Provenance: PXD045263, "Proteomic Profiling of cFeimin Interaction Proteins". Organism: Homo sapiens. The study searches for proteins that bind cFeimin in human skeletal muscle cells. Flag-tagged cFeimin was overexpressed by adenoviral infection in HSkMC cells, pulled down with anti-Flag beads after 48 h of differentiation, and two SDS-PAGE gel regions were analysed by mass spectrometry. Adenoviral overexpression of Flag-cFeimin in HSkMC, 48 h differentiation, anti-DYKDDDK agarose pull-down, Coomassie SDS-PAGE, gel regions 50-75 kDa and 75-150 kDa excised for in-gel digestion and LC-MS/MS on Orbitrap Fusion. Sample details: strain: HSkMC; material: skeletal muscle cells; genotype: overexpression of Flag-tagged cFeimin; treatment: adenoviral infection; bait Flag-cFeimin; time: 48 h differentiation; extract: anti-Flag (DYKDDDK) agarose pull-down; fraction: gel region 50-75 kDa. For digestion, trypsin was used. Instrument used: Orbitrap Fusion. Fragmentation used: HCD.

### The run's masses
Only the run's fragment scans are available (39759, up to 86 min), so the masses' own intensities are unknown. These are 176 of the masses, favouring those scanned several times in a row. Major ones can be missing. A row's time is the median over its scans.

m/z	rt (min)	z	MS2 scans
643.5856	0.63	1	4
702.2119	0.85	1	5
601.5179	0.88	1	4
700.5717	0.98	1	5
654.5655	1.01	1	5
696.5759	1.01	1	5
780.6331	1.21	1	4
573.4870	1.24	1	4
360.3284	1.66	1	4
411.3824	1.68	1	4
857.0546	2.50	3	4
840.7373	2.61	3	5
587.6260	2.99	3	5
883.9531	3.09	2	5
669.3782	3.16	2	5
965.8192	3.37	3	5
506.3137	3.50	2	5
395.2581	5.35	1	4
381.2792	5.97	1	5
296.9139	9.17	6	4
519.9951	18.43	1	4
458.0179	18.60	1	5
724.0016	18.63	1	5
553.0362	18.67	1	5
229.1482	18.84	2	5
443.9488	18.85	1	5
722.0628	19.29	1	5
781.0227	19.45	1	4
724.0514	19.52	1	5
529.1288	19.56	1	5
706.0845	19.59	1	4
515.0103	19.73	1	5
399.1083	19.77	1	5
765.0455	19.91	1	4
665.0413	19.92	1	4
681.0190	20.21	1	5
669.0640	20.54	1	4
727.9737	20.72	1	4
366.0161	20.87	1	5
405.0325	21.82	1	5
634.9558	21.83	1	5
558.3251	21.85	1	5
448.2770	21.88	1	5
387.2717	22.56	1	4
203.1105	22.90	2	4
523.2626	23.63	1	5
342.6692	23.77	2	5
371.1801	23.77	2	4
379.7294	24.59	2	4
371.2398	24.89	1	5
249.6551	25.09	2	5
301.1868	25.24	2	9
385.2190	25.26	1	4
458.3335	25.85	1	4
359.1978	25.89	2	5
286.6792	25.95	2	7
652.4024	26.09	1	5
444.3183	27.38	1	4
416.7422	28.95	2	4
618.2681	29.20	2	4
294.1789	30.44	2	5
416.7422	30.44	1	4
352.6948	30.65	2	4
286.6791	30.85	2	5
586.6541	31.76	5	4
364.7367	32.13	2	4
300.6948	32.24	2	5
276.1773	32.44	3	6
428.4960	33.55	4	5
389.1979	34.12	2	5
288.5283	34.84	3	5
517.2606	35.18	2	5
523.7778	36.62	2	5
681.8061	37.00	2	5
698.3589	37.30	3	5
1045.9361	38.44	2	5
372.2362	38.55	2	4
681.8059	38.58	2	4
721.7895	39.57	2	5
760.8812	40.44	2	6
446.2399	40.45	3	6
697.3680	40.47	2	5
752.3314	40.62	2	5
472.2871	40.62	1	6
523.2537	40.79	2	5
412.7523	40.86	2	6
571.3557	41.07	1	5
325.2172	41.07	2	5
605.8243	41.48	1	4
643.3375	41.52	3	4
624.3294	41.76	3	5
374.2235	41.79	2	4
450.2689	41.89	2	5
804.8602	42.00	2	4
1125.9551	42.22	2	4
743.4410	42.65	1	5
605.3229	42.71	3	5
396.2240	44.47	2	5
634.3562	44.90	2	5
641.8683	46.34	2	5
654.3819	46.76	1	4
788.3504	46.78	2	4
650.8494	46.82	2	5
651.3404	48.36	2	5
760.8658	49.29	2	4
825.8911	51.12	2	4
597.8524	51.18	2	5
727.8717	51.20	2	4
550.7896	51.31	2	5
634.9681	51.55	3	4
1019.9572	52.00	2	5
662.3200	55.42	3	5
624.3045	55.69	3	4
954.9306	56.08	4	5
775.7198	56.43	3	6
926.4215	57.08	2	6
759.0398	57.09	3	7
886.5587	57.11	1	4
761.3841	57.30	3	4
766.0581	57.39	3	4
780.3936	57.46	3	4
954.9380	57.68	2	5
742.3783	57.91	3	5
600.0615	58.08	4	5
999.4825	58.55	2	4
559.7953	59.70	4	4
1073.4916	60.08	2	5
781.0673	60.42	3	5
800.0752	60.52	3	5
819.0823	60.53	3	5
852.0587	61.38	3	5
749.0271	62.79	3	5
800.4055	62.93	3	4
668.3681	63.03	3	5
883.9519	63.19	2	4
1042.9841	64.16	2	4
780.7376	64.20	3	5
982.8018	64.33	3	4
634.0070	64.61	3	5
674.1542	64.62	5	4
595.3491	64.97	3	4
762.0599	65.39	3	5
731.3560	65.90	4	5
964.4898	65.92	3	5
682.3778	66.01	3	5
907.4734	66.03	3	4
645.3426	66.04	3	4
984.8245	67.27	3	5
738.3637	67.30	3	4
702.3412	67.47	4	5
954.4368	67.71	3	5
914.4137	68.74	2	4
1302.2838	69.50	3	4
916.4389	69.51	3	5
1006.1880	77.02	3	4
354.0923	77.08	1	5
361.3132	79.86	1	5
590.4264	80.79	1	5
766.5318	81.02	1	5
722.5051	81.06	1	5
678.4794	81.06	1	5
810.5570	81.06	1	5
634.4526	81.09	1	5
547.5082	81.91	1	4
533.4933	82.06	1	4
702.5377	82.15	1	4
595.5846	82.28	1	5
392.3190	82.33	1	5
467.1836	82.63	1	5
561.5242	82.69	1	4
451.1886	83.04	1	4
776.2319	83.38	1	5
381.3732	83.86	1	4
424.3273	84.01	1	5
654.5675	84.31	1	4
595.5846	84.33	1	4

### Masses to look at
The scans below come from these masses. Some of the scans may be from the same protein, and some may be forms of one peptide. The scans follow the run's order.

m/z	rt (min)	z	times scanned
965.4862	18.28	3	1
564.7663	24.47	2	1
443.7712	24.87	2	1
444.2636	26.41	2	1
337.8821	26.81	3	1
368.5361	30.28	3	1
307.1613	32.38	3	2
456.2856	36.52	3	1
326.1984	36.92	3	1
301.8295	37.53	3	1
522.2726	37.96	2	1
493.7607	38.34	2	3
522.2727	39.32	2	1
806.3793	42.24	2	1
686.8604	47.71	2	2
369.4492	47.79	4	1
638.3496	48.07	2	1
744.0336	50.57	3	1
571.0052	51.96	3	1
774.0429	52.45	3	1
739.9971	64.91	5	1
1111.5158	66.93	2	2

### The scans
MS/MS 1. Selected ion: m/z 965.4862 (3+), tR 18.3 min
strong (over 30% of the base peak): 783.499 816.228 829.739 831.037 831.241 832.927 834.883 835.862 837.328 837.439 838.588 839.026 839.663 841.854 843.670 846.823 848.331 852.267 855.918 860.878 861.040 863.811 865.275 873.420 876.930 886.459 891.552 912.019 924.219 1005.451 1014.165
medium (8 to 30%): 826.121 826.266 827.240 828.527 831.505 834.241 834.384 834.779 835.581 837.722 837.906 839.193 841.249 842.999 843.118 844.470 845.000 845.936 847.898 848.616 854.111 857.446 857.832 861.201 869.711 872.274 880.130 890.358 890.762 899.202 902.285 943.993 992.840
Candidate sequences: no reliable match

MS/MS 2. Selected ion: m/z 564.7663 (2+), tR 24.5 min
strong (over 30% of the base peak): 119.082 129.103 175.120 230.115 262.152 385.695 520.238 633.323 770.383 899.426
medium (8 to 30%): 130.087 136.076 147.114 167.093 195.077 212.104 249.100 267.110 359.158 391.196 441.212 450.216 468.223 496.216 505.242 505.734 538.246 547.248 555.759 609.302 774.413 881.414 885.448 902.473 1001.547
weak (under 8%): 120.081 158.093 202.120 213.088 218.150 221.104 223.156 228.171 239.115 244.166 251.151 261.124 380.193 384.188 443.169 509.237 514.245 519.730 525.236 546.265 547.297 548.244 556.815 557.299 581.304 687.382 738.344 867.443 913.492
Candidate sequences: {"TQEHIEESR": "99%"}
Peaks accounted for: y(1)-NH3 at 158.09 | y(1) at 175.12 | a(2) at 202.12 | b(2)-H2O at 212.10 | b(2)-NH3 at 213.09 | internal HI-CO at 223.16 | b(2) at 230.12 | internal EH-CO at 239.12 | internal EH-H2O at 249.10 | internal HI at 251.15 | y(2) at 262.15 | internal EH at 267.11 | b(3) at 359.16 | internal EHI at 380.19 | y(6)²⁺ at 385.70 | y(3) at 391.20 | y(7)-H2O²⁺ at 441.21 | y(7)²⁺ at 450.22 | a(4) at 468.22 | b(4) at 496.22 | y(8)-H2O²⁺ at 505.24 | y(8)-NH3²⁺ at 505.73 | internal EHIE at 509.24 | y(8)²⁺ at 514.25 | y(4) at 520.24 | a(5) at 581.30 | b(5) at 609.30 | y(5) at 633.32 | b(6) at 738.34 | y(6) at 770.38 | y(7)-H2O at 881.41 | y(7) at 899.43
Likely also present: KVQSGNINAAK, 2+, precursor 565.32. Ions: y(1) at 147.11 | y(2) at 218.15 | b(2) at 228.17 | y(7) at 687.38 | y(8) at 774.41 | y(9) at 902.47 | y(10) at 1001.55

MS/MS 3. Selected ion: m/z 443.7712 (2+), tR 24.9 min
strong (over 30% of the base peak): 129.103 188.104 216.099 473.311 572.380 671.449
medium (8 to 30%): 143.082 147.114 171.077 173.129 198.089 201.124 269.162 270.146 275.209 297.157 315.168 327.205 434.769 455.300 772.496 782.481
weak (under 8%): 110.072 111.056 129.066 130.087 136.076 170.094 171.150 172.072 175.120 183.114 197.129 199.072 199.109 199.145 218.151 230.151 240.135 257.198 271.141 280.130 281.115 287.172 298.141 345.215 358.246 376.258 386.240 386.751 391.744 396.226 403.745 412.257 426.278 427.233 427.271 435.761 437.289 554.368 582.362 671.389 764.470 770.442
Candidate sequences: {"NTVVPTKK": "99%"}
Peaks accounted for: y(1)-H2O at 129.10 | y(1)-NH3 at 130.09 | y(1) at 147.11 | internal VV-CO at 171.15 | internal TV-CO at 173.13 | internal TV-H2O at 183.11 | a(2) at 188.10 | internal VP at 197.13 | b(2)-H2O at 198.09 | b(2)-NH3 at 199.07 | internal PT at 199.11 | internal VV at 199.15 | internal TV at 201.12 | b(2) at 216.10 | internal TK at 230.15 | y(2)-H2O at 257.20 | y(2) at 275.21 | a(3) at 287.17 | b(3)-H2O at 297.16 | b(3)-NH3 at 298.14 | b(3) at 315.17 | internal PTK at 327.21 | y(3)-H2O at 358.25 | y(3) at 376.26 | y(7)²⁺ at 386.75 | b(4)-H2O at 396.23 | parent-H2O²⁺ at 434.77 | y(4)-H2O at 455.30 | y(4) at 473.31 | y(5)-H2O at 554.37 | y(5) at 572.38 | y(6) at 671.45 | y(7) at 772.50

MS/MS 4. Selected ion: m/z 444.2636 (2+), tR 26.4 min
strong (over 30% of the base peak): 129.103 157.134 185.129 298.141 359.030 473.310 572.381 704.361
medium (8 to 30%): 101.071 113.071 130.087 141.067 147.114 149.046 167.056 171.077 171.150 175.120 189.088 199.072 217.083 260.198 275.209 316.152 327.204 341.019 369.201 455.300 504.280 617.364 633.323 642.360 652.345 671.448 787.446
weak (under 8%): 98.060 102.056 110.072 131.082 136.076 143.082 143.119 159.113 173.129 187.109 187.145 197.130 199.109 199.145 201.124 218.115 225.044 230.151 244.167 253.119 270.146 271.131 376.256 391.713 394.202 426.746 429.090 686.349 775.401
Compared with scan 3, the neutral mass is about 0.98 Da heavier. Shared peaks include scan 3's y(1), y(2), y(3), y(4), y(5) and y(6). Moved by the same mass: scan 3's b(2) to 217.08, b(3) to 316.15.
Candidate sequences: {"N(+0.98)TVVPTKK": "98%"}
Peaks accounted for: y(1)-H2O at 129.10 | y(1)-NH3 at 130.09 | y(1) at 147.11 | a(2) at 189.09 | b(2)-H2O at 199.07 | b(2) at 217.08 | y(2) at 275.21 | b(3)-H2O at 298.14 | b(3) at 316.15 | internal PTK at 327.20 | y(3) at 376.26 | y(4)-H2O at 455.30 | y(4) at 473.31 | y(5) at 572.38 | y(6) at 671.45

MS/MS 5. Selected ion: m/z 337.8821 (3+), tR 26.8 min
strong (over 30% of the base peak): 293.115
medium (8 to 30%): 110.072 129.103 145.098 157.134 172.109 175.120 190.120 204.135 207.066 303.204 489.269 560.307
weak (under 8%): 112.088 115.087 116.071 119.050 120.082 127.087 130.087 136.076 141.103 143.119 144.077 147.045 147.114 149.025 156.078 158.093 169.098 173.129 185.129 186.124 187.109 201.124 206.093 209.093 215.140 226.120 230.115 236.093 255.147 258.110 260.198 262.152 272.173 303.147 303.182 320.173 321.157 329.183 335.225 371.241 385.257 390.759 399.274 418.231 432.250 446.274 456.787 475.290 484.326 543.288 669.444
Candidate sequences: {"VDKK(+57.02)IVPR": "40%", "another sequence or form": "60%"}
Peaks accounted for: R-NH3 immonium at 112.09 | y(1)-NH3 at 158.09 | y(1) at 175.12 | y(3)²⁺ at 186.12 | a(2) at 187.11 | y(2)-NH3 at 255.15 | y(2) at 272.17 | y(5)²⁺ at 335.23 | y(3) at 371.24 | y(6)-NH3²⁺ at 390.76 | y(6)²⁺ at 399.27 | y(7)²⁺ at 456.79 | y(4) at 484.33 | y(5) at 669.44

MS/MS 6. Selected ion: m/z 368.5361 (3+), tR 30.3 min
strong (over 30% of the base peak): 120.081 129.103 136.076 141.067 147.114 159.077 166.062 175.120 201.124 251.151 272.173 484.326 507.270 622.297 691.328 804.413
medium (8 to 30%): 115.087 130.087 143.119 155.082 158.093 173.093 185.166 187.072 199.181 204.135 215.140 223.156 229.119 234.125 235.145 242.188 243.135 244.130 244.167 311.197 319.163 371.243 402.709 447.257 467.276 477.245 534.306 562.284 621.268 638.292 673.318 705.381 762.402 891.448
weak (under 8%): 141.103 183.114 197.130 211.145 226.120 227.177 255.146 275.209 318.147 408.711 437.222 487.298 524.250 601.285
Candidate sequences: {"VLE(+57.02)DSDLKK": "10%", "(+57.02)-VLEDSDLKK": "10%", "VLED(+57.02)SDLKK": "10%", "VLEDSD(+57.02)LKK": "5%", "another sequence or form": "65%"}
These differ only in where the modification sits.
Peaks accounted for under the best match: y(1)-H2O at 129.10 | y(1)-NH3 at 130.09 | y(1) at 147.11 | a(2) at 185.17 | y(2) at 275.21 | y(7)-H2O²⁺ at 437.22 | b(5) at 601.29 | y(6) at 705.38 | y(7) at 891.45

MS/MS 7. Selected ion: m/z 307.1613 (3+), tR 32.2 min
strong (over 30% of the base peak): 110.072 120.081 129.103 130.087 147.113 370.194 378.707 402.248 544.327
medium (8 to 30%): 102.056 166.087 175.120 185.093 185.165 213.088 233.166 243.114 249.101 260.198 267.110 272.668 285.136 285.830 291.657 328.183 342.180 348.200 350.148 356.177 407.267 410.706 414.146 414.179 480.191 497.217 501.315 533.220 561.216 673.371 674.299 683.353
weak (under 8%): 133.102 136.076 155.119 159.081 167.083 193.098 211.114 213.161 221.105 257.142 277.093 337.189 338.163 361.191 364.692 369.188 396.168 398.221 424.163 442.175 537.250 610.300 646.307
Candidate sequences: {"VM(+15.99)EHFIK": "99%"}
Peaks accounted for: E immonium at 102.06 | H immonium at 110.07 | F immonium at 120.08 | y(1)-H2O at 129.10 | y(1)-NH3 at 130.09 | y(1) at 147.11 | y(2) at 260.20 | y(4)²⁺ at 272.67 | parent-CH4SO³⁺ at 285.83 | y(5)-H2O²⁺ at 328.18 | y(5)²⁺ at 337.19 | y(6)-CH4SO²⁺ at 378.71 | internal EHF-H2O at 396.17 | internal HFI at 398.22 | y(3) at 407.27 | y(6)²⁺ at 410.71 | internal M(+15.99)EH at 414.15 | internal EHF at 414.18 | y(4) at 544.33 | internal M(+15.99)EHF at 561.22 | y(5) at 673.37

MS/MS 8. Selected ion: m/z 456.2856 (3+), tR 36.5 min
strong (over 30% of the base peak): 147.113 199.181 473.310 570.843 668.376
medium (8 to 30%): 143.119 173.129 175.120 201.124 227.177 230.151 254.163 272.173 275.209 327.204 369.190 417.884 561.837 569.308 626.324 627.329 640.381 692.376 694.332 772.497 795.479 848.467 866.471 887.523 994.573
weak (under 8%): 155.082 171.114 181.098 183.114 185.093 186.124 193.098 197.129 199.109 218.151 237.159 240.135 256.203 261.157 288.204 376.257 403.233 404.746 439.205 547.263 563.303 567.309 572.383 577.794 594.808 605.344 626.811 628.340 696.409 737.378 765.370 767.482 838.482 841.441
Against scan 4, this peptide measures about 479.32 Da heavier. Recurring here: that scan's y(1), y(2), y(3), y(4) and y(5). Shifted by that mass: that scan's b(2) to 696.41 (b(6) here), b(3) to 795.48 (b(7) here).
Candidate sequences: {"LIPRN(+0.98)TVVPTKK": "99%"}
Peaks accounted for: y(1) at 147.11 | internal PT-CO at 171.11 | internal TV-CO at 173.13 | internal PT-H2O at 181.10 | internal TV-H2O at 183.11 | internal VP at 197.13 | internal PT at 199.11 | a(2) at 199.18 | internal TV at 201.12 | b(2) at 227.18 | internal TK at 230.15 | y(4)²⁺ at 237.16 | internal PR at 254.16 | y(2) at 275.21 | internal PTK at 327.20 | internal PRN(+0.98) at 369.19 | y(3) at 376.26 | y(4) at 473.31 | y(10)-H2O²⁺ at 561.84 | internal PRN(+0.98)TV at 569.31 | y(10)²⁺ at 570.84 | y(5) at 572.38 | internal PRN(+0.98)TVV at 668.38 | b(6) at 696.41 | a(7) at 767.48 | y(7) at 772.50 | b(7) at 795.48 | y(8) at 887.52

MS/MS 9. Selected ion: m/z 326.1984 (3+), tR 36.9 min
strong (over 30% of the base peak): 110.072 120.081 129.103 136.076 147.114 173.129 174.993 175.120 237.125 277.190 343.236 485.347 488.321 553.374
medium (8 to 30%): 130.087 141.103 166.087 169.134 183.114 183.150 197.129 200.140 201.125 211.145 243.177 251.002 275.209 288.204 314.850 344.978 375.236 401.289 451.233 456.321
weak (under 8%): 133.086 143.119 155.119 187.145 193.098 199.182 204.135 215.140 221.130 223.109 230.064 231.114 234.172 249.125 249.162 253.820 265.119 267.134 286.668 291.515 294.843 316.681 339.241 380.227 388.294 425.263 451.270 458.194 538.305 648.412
Candidate sequences: {"NLTYPLKK": "99%"}
Peaks accounted for: y(1)-H2O at 129.10 | y(1)-NH3 at 130.09 | Y immonium at 136.08 | y(1) at 147.11 | a(2) at 200.14 | y(4)²⁺ at 243.18 | y(2) at 275.21 | internal PLK at 339.24 | y(6)²⁺ at 375.24 | y(3) at 388.29 | y(4) at 485.35 | y(5) at 648.41

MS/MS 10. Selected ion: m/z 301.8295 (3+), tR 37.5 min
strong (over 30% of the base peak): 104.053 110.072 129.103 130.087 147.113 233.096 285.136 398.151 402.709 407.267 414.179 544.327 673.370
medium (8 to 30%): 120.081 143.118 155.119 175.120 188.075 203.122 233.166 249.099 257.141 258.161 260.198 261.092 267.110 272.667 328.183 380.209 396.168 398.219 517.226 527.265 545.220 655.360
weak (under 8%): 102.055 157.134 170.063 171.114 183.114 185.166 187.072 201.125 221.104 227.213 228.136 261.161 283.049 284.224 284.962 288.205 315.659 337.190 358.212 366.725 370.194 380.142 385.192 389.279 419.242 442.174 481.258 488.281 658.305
Against scan 7, this peptide measures about 16.00 Da lighter. The peaks in common include scan 7's y(1), y(2), y(3), y(4), y(4)²⁺, y(5) and y(5)²⁺. Moved by the same mass, divided by the ion's charge: that scan's y(6)²⁺ to 402.71.
Candidate sequences: {"VMEHFIK": "99%"}
Peaks accounted for: E immonium at 102.06 | M immonium at 104.05 | H immonium at 110.07 | F immonium at 120.08 | y(1)-H2O at 129.10 | y(1)-NH3 at 130.09 | y(1) at 147.11 | a(2) at 203.12 | internal ME-CO at 233.10 | internal FI-CO at 233.17 | internal EH-H2O at 249.10 | internal HF-CO at 257.14 | y(2) at 260.20 | internal ME at 261.09 | internal FI at 261.16 | internal EH at 267.11 | y(4)²⁺ at 272.67 | internal HF at 285.14 | y(5)-H2O²⁺ at 328.18 | y(5)²⁺ at 337.19 | internal MEH-H2O at 380.14 | internal EHF-H2O at 396.17 | internal MEH at 398.15 | internal HFI at 398.22 | y(6)²⁺ at 402.71 | y(3) at 407.27 | internal EHF at 414.18 | internal EHFI at 527.27 | y(4) at 544.33 | internal MEHF at 545.22 | y(5)-H2O at 655.36 | y(5) at 673.37

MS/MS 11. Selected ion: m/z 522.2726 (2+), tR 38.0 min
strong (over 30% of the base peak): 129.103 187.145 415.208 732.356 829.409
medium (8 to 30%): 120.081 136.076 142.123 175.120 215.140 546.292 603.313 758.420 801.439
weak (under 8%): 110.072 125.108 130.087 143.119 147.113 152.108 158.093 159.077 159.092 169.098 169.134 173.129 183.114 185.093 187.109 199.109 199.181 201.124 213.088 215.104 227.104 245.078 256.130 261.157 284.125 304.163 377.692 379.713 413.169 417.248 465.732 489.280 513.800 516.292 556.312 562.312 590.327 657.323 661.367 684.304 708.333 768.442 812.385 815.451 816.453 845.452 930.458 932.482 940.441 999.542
Candidate sequences: {"LTPEE(+57.02)IER": "75%", "another sequence or form": "25%"}
Peaks accounted for: y(1)-NH3 at 158.09 | y(1) at 175.12 | a(2) at 187.15 | internal TP at 199.11 | b(2) at 215.14 | internal PE at 227.10 | y(2) at 304.16 | internal PEE(+57.02) at 413.17 | y(6)²⁺ at 415.21 | y(3) at 417.25 | y(7)²⁺ at 465.73 | y(4) at 603.31 | y(5) at 732.36 | y(6)-NH3 at 812.39 | y(6) at 829.41 | y(7) at 930.46

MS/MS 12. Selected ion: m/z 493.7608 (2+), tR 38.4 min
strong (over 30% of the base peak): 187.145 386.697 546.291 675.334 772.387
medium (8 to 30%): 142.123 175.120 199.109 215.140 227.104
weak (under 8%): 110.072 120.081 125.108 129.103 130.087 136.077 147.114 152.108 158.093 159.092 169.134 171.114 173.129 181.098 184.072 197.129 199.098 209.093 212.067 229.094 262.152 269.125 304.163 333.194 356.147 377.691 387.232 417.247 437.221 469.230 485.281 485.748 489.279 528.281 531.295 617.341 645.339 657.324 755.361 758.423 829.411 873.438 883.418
Candidate sequences: {"LTPEEIER": "99%"}
Peaks accounted for: y(1)-NH3 at 158.09 | internal TP-CO at 171.11 | y(1) at 175.12 | internal TP-H2O at 181.10 | a(2) at 187.15 | b(2)-H2O at 197.13 | internal TP at 199.11 | internal PE-H2O at 209.09 | b(2) at 215.14 | internal PE at 227.10 | y(2) at 304.16 | internal PEE at 356.15 | y(6)-H2O²⁺ at 377.69 | y(6)²⁺ at 386.70 | y(3) at 417.25 | y(7)²⁺ at 437.22 | internal PEEI at 469.23 | y(4)-H2O at 528.28 | y(4) at 546.29 | y(5)-H2O at 657.32 | y(5) at 675.33 | y(6)-NH3 at 755.36 | y(6) at 772.39 | y(7) at 873.44

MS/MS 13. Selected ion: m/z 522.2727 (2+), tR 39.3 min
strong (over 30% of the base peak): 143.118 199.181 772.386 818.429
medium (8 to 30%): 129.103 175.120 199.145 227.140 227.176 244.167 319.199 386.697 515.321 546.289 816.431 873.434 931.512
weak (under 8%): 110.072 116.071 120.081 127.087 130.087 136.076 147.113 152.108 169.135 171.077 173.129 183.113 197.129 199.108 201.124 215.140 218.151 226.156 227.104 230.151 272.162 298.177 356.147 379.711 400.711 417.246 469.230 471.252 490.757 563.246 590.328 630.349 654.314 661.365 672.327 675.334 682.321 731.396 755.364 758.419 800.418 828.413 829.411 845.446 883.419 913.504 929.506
Against scan 12, this peptide measures about 57.02 Da heavier. Shared peaks include scan 12's y(1), y(3), y(4), y(5), y(6), y(6)²⁺ and y(7). Moved by the same mass: that scan's b(2) to 272.16.
Candidate sequences: {"(+57.02)-LTPEEIER": "90%"}
Peaks accounted for: a(1) at 143.12 | y(1) at 175.12 | a(2) at 244.17 | b(2) at 272.16 | internal PEE at 356.15 | y(6)²⁺ at 386.70 | y(3) at 417.25 | internal PEEI at 469.23 | y(4) at 546.29 | y(5) at 675.33 | y(6)-NH3 at 755.36 | y(6) at 772.39 | y(7) at 873.43

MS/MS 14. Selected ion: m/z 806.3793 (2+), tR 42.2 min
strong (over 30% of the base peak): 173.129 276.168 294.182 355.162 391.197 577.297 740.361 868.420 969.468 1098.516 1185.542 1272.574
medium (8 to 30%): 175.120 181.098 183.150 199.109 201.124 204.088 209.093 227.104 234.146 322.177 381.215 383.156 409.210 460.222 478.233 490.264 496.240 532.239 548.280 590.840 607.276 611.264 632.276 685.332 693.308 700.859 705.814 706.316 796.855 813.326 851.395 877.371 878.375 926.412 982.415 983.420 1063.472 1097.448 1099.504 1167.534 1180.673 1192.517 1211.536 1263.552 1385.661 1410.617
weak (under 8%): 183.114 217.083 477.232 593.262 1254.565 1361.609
Candidate sequences: {"EPLSSETQYSVDTR": "99%"}
Peaks accounted for: internal LS-CO at 173.13 | y(1) at 175.12 | internal LS-H2O at 183.11 | a(2) at 199.11 | internal LS at 201.12 | b(2)-H2O at 209.09 | internal SE at 217.08 | b(2) at 227.10 | y(2) at 276.17 | b(3)-H2O at 322.18 | y(3) at 391.20 | b(4)-H2O at 409.21 | internal QYSV at 478.23 | y(4) at 490.26 | b(5)-H2O at 496.24 | y(5) at 577.30 | y(6) at 740.36 | y(7)-NH3 at 851.40 | y(7) at 868.42 | y(8) at 969.47 | y(9) at 1098.52 | y(10)-H2O at 1167.53 | y(10) at 1185.54 | y(11)-H2O at 1254.57 | y(11) at 1272.57 | y(12) at 1385.66

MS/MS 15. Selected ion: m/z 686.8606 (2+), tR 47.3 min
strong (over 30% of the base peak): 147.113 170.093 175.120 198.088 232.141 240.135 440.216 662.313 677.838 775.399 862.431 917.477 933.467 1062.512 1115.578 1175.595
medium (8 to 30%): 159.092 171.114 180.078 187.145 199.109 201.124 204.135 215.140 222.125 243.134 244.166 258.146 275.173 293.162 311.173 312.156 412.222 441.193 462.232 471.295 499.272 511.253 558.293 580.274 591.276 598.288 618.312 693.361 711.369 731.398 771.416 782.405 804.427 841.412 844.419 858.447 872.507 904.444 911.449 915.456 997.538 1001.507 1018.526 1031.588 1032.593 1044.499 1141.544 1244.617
Candidate sequences: {"KEPWTIESQVR": "98%"}
Peaks accounted for: W immonium at 159.09 | y(1) at 175.12 | b(2)-H2O at 240.14 | b(2) at 258.15 | y(9)²⁺ at 558.29 | y(5) at 618.31 | y(6) at 731.40 | y(8)-NH3 at 1001.51 | y(8) at 1018.53 | y(9) at 1115.58 | y(10) at 1244.62

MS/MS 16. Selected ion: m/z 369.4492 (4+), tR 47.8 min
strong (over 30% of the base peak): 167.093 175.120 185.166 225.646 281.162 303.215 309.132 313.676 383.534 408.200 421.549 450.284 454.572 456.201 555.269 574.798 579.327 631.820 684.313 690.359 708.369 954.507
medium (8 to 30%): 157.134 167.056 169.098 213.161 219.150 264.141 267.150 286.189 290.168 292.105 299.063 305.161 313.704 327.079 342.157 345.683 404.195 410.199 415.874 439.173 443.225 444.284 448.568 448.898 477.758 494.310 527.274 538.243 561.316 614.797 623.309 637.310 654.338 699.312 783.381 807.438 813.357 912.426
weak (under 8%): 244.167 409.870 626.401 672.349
Candidate sequences: unidentified

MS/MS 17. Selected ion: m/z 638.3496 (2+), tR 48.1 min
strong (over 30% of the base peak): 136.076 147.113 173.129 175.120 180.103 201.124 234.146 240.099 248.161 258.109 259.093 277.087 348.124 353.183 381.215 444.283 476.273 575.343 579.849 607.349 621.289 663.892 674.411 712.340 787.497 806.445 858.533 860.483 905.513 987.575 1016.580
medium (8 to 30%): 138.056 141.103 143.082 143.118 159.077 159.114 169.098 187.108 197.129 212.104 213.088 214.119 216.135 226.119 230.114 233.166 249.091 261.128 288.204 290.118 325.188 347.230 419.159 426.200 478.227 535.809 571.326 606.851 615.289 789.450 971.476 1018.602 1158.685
Candidate sequences: {"EQIVAQYPSLK": "98%"}
Peaks accounted for: Y immonium at 136.08 | y(1) at 147.11 | a(2) at 230.11 | b(2)-H2O at 240.10 | b(2) at 258.11 | y(3) at 347.23 | b(3)-H2O at 353.18 | y(4) at 444.28 | y(5) at 607.35 | y(7) at 806.45 | y(8) at 905.51 | y(9) at 1018.60

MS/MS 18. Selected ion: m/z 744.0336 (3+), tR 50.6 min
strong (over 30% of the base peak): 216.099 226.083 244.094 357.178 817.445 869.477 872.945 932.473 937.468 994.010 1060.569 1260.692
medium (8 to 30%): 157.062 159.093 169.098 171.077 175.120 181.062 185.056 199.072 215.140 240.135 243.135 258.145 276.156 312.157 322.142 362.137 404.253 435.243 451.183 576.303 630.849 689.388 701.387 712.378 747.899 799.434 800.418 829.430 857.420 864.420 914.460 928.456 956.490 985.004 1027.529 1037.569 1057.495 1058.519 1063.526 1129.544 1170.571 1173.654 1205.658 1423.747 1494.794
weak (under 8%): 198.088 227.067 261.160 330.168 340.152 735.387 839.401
Candidate sequences: {"NELESYAYSLKN(+0.98)QIGDKEK": "99%"}
Peaks accounted for: internal EL-CO at 215.14 | a(2) at 216.10 | b(2)-H2O at 226.08 | b(2)-NH3 at 227.07 | internal EL at 243.14 | b(2) at 244.09 | y(2)-H2O at 258.15 | y(2) at 276.16 | internal LES-H2O at 312.16 | internal SYA at 322.14 | internal LES at 330.17 | b(3)-NH3 at 340.15 | b(3) at 357.18 | y(3) at 404.25 | internal ESYA at 451.18 | y(5) at 576.30 | y(11)²⁺ at 630.85 | y(6) at 689.39 | y(12)²⁺ at 712.38 | y(13)²⁺ at 747.90 | y(7)-H2O at 799.43 | y(7)-NH3 at 800.42 | y(7) at 817.45 | y(14)²⁺ at 829.43 | y(15)²⁺ at 872.95 | y(8)-H2O at 914.46 | y(16)-H2O²⁺ at 928.46 | y(8) at 932.47 | y(16)²⁺ at 937.47 | y(17)-H2O²⁺ at 985.00 | y(17)²⁺ at 994.01 | y(9) at 1060.57 | y(10) at 1173.65 | y(11) at 1260.69 | y(12) at 1423.75 | y(13) at 1494.79

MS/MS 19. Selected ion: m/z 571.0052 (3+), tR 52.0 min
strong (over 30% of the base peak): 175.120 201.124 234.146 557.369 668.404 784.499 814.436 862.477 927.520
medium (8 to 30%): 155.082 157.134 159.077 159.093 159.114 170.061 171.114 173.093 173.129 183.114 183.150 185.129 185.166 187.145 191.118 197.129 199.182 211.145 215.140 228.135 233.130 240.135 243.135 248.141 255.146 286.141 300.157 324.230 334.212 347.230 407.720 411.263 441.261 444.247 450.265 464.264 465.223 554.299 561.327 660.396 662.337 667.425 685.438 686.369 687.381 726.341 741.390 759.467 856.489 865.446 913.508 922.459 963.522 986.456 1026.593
Candidate sequences: {"KKELEE(+57.02)IVQPIISK": "10%", "KK(+57.02)ELEEIVQPIISK": "5%", "KKE(+57.02)LEEIVQPIISK": "5%", "KKELE(+57.02)EIVQPIISK": "5%", "another sequence or form": "75%"}
These differ only in where the modification sits.
Peaks accounted for under the best match: y(2) at 234.15 | internal PII at 324.23 | y(6)-H2O²⁺ at 334.21 | y(3) at 347.23 | b(6)²⁺ at 407.72 | internal PIIS at 411.26 | b(7)²⁺ at 464.26 | y(5) at 557.37 | y(6)-NH3 at 668.40 | y(7) at 784.50 | b(6) at 814.44 | b(7) at 927.52 | b(8) at 1026.59

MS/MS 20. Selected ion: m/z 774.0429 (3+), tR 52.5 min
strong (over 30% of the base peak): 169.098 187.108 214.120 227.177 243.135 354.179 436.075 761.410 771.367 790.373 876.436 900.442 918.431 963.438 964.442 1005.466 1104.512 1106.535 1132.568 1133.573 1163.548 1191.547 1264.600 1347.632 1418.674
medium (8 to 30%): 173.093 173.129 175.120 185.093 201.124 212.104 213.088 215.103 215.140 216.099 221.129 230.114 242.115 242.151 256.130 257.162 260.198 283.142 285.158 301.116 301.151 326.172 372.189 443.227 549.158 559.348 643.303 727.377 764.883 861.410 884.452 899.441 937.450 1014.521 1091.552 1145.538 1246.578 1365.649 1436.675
Candidate sequences: {"AAAASAAEAGIATTGTEDSDDALLK": "99%"}
Peaks accounted for: internal AAS-H2O at 212.10 | b(3) at 214.12 | internal AAS at 230.11 | internal AGI at 242.15 | a(4) at 257.16 | y(2) at 260.20 | b(4) at 285.16 | internal AAAS at 301.15 | b(5)-H2O at 354.18 | b(5) at 372.19 | b(6) at 443.23 | y(5) at 559.35 | b(8) at 643.30 | y(7) at 761.41 | b(10) at 771.37 | y(8) at 876.44 | b(11) at 884.45 | y(9) at 1005.47 | y(10) at 1106.54 | y(11)-H2O at 1145.54 | y(11) at 1163.55 | y(12)-H2O at 1246.58 | y(12) at 1264.60 | y(13)-H2O at 1347.63 | y(13) at 1365.65 | y(14)-H2O at 1418.67 | y(14) at 1436.68

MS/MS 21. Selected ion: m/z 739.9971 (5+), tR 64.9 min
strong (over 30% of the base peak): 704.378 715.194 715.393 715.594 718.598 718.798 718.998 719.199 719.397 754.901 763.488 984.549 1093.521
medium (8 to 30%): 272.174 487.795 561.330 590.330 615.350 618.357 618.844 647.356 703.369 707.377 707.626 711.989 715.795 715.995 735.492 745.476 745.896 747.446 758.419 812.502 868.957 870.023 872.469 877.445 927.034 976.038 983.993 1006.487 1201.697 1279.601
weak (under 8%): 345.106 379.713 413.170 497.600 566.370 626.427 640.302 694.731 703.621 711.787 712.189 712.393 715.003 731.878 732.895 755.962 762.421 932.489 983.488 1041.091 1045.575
Candidate sequences: not identified

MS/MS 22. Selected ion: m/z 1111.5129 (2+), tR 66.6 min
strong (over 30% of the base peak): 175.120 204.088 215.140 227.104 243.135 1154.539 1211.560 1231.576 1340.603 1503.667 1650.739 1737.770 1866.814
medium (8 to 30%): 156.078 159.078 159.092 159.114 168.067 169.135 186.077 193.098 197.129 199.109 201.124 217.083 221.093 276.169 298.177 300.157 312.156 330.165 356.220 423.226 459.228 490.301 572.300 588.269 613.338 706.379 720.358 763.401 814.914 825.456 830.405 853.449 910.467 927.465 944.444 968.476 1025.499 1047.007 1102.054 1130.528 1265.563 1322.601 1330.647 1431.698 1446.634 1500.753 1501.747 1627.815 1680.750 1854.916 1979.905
Candidate sequences: {"IEIESFYEGE(+57.02)DFSETLTR": "30%", "IEIESFYEGED(+57.02)FSETLTR": "20%", "IEIESFYEGEDFSE(+57.02)TLTR": "15%", "IEIESFYE(+57.02)GEDFSETLTR": "5%", "another sequence or form": "30%"}
These differ only in where the modification sits.
Peaks accounted for under the best match: y(1) at 175.12 | a(2) at 215.14 | internal ES at 217.08 | b(2) at 243.14 | y(2) at 276.17 | internal IES-H2O at 312.16 | internal IES at 330.17 | b(3) at 356.22 | y(4) at 490.30 | b(5) at 572.30 | y(6) at 706.38 | y(7) at 853.45 | y(8) at 968.48 | y(9) at 1154.54 | y(10) at 1211.56 | y(11)-H2O at 1322.60 | y(11) at 1340.60 | y(12) at 1503.67 | y(13) at 1650.74 | y(14) at 1737.77 | y(15) at 1866.81 | y(16) at 1979.91

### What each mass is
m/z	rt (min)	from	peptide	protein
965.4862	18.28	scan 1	no label	-
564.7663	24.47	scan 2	TQEHIEESR	FAP
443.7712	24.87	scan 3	NTVVPTKK	HSPA5
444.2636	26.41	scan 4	N(+0.98)TVVPTKK	HSPA5
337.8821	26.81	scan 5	VDKK(+57.02)IVPR (only a guess)	-
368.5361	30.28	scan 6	VLE(+57.02)DSDLKK (only a guess)	HSPA5, if the peptide is right
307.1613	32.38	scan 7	VM(+15.99)EHFIK	HSPA5
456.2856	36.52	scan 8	LIPRN(+0.98)TVVPTKK	HSPA5
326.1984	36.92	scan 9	NLTYPLKK	MX2
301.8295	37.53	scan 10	VMEHFIK	HSPA5
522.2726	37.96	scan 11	LTPEE(+57.02)IER (uncertain)	HSPA5 (or a close relative), if the peptide is right
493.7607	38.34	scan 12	LTPEEIER	HSPA5 (or a close relative)
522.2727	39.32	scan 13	(+57.02)-LTPEEIER	HSPA5 (or a close relative)
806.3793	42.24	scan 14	EPLSSETQYSVDTR	PIPSL (or a close relative)
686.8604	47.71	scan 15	KEPWTIESQVR	ZNF415
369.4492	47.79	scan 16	no label	-
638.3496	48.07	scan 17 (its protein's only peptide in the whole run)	EQIVAQYPSLK	FAM111A (rests on one peptide)
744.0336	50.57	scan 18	NELESYAYSLKN(+0.98)QIGDKEK	HSPA5
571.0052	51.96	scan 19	KKELEE(+57.02)IVQPIISK (only a guess)	HSPA5, if the peptide is right
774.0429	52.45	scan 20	AAAASAAEAGIATTGTEDSDDALLK	PIPSL (or a close relative)
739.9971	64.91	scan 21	no label	-
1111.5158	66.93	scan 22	IEIESFYEGE(+57.02)DFSETLTR (only a guess)	HSPA5, if the peptide is right

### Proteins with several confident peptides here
- Scans 3, 4, 7, 8, 10, 12, 13 and 18: 5 peptides of Endoplasmic reticulum chaperone BiP (HSPA5, P11021). These scans cover residues 262-268, 436-447, 533-540 and 563-581 of its 654 residues. 1 of the peptides could also come from a close relative. Scans 6, 11, 19 and 22 may belong here too.
- Scans 14 and 20: 2 peptides of Putative PIP5K1A and PSMD4-like protein (PIPSL, A2A3N6). These scans cover residues 285-298 and 723-747 of its 862 residues. Each could also come from a close relative.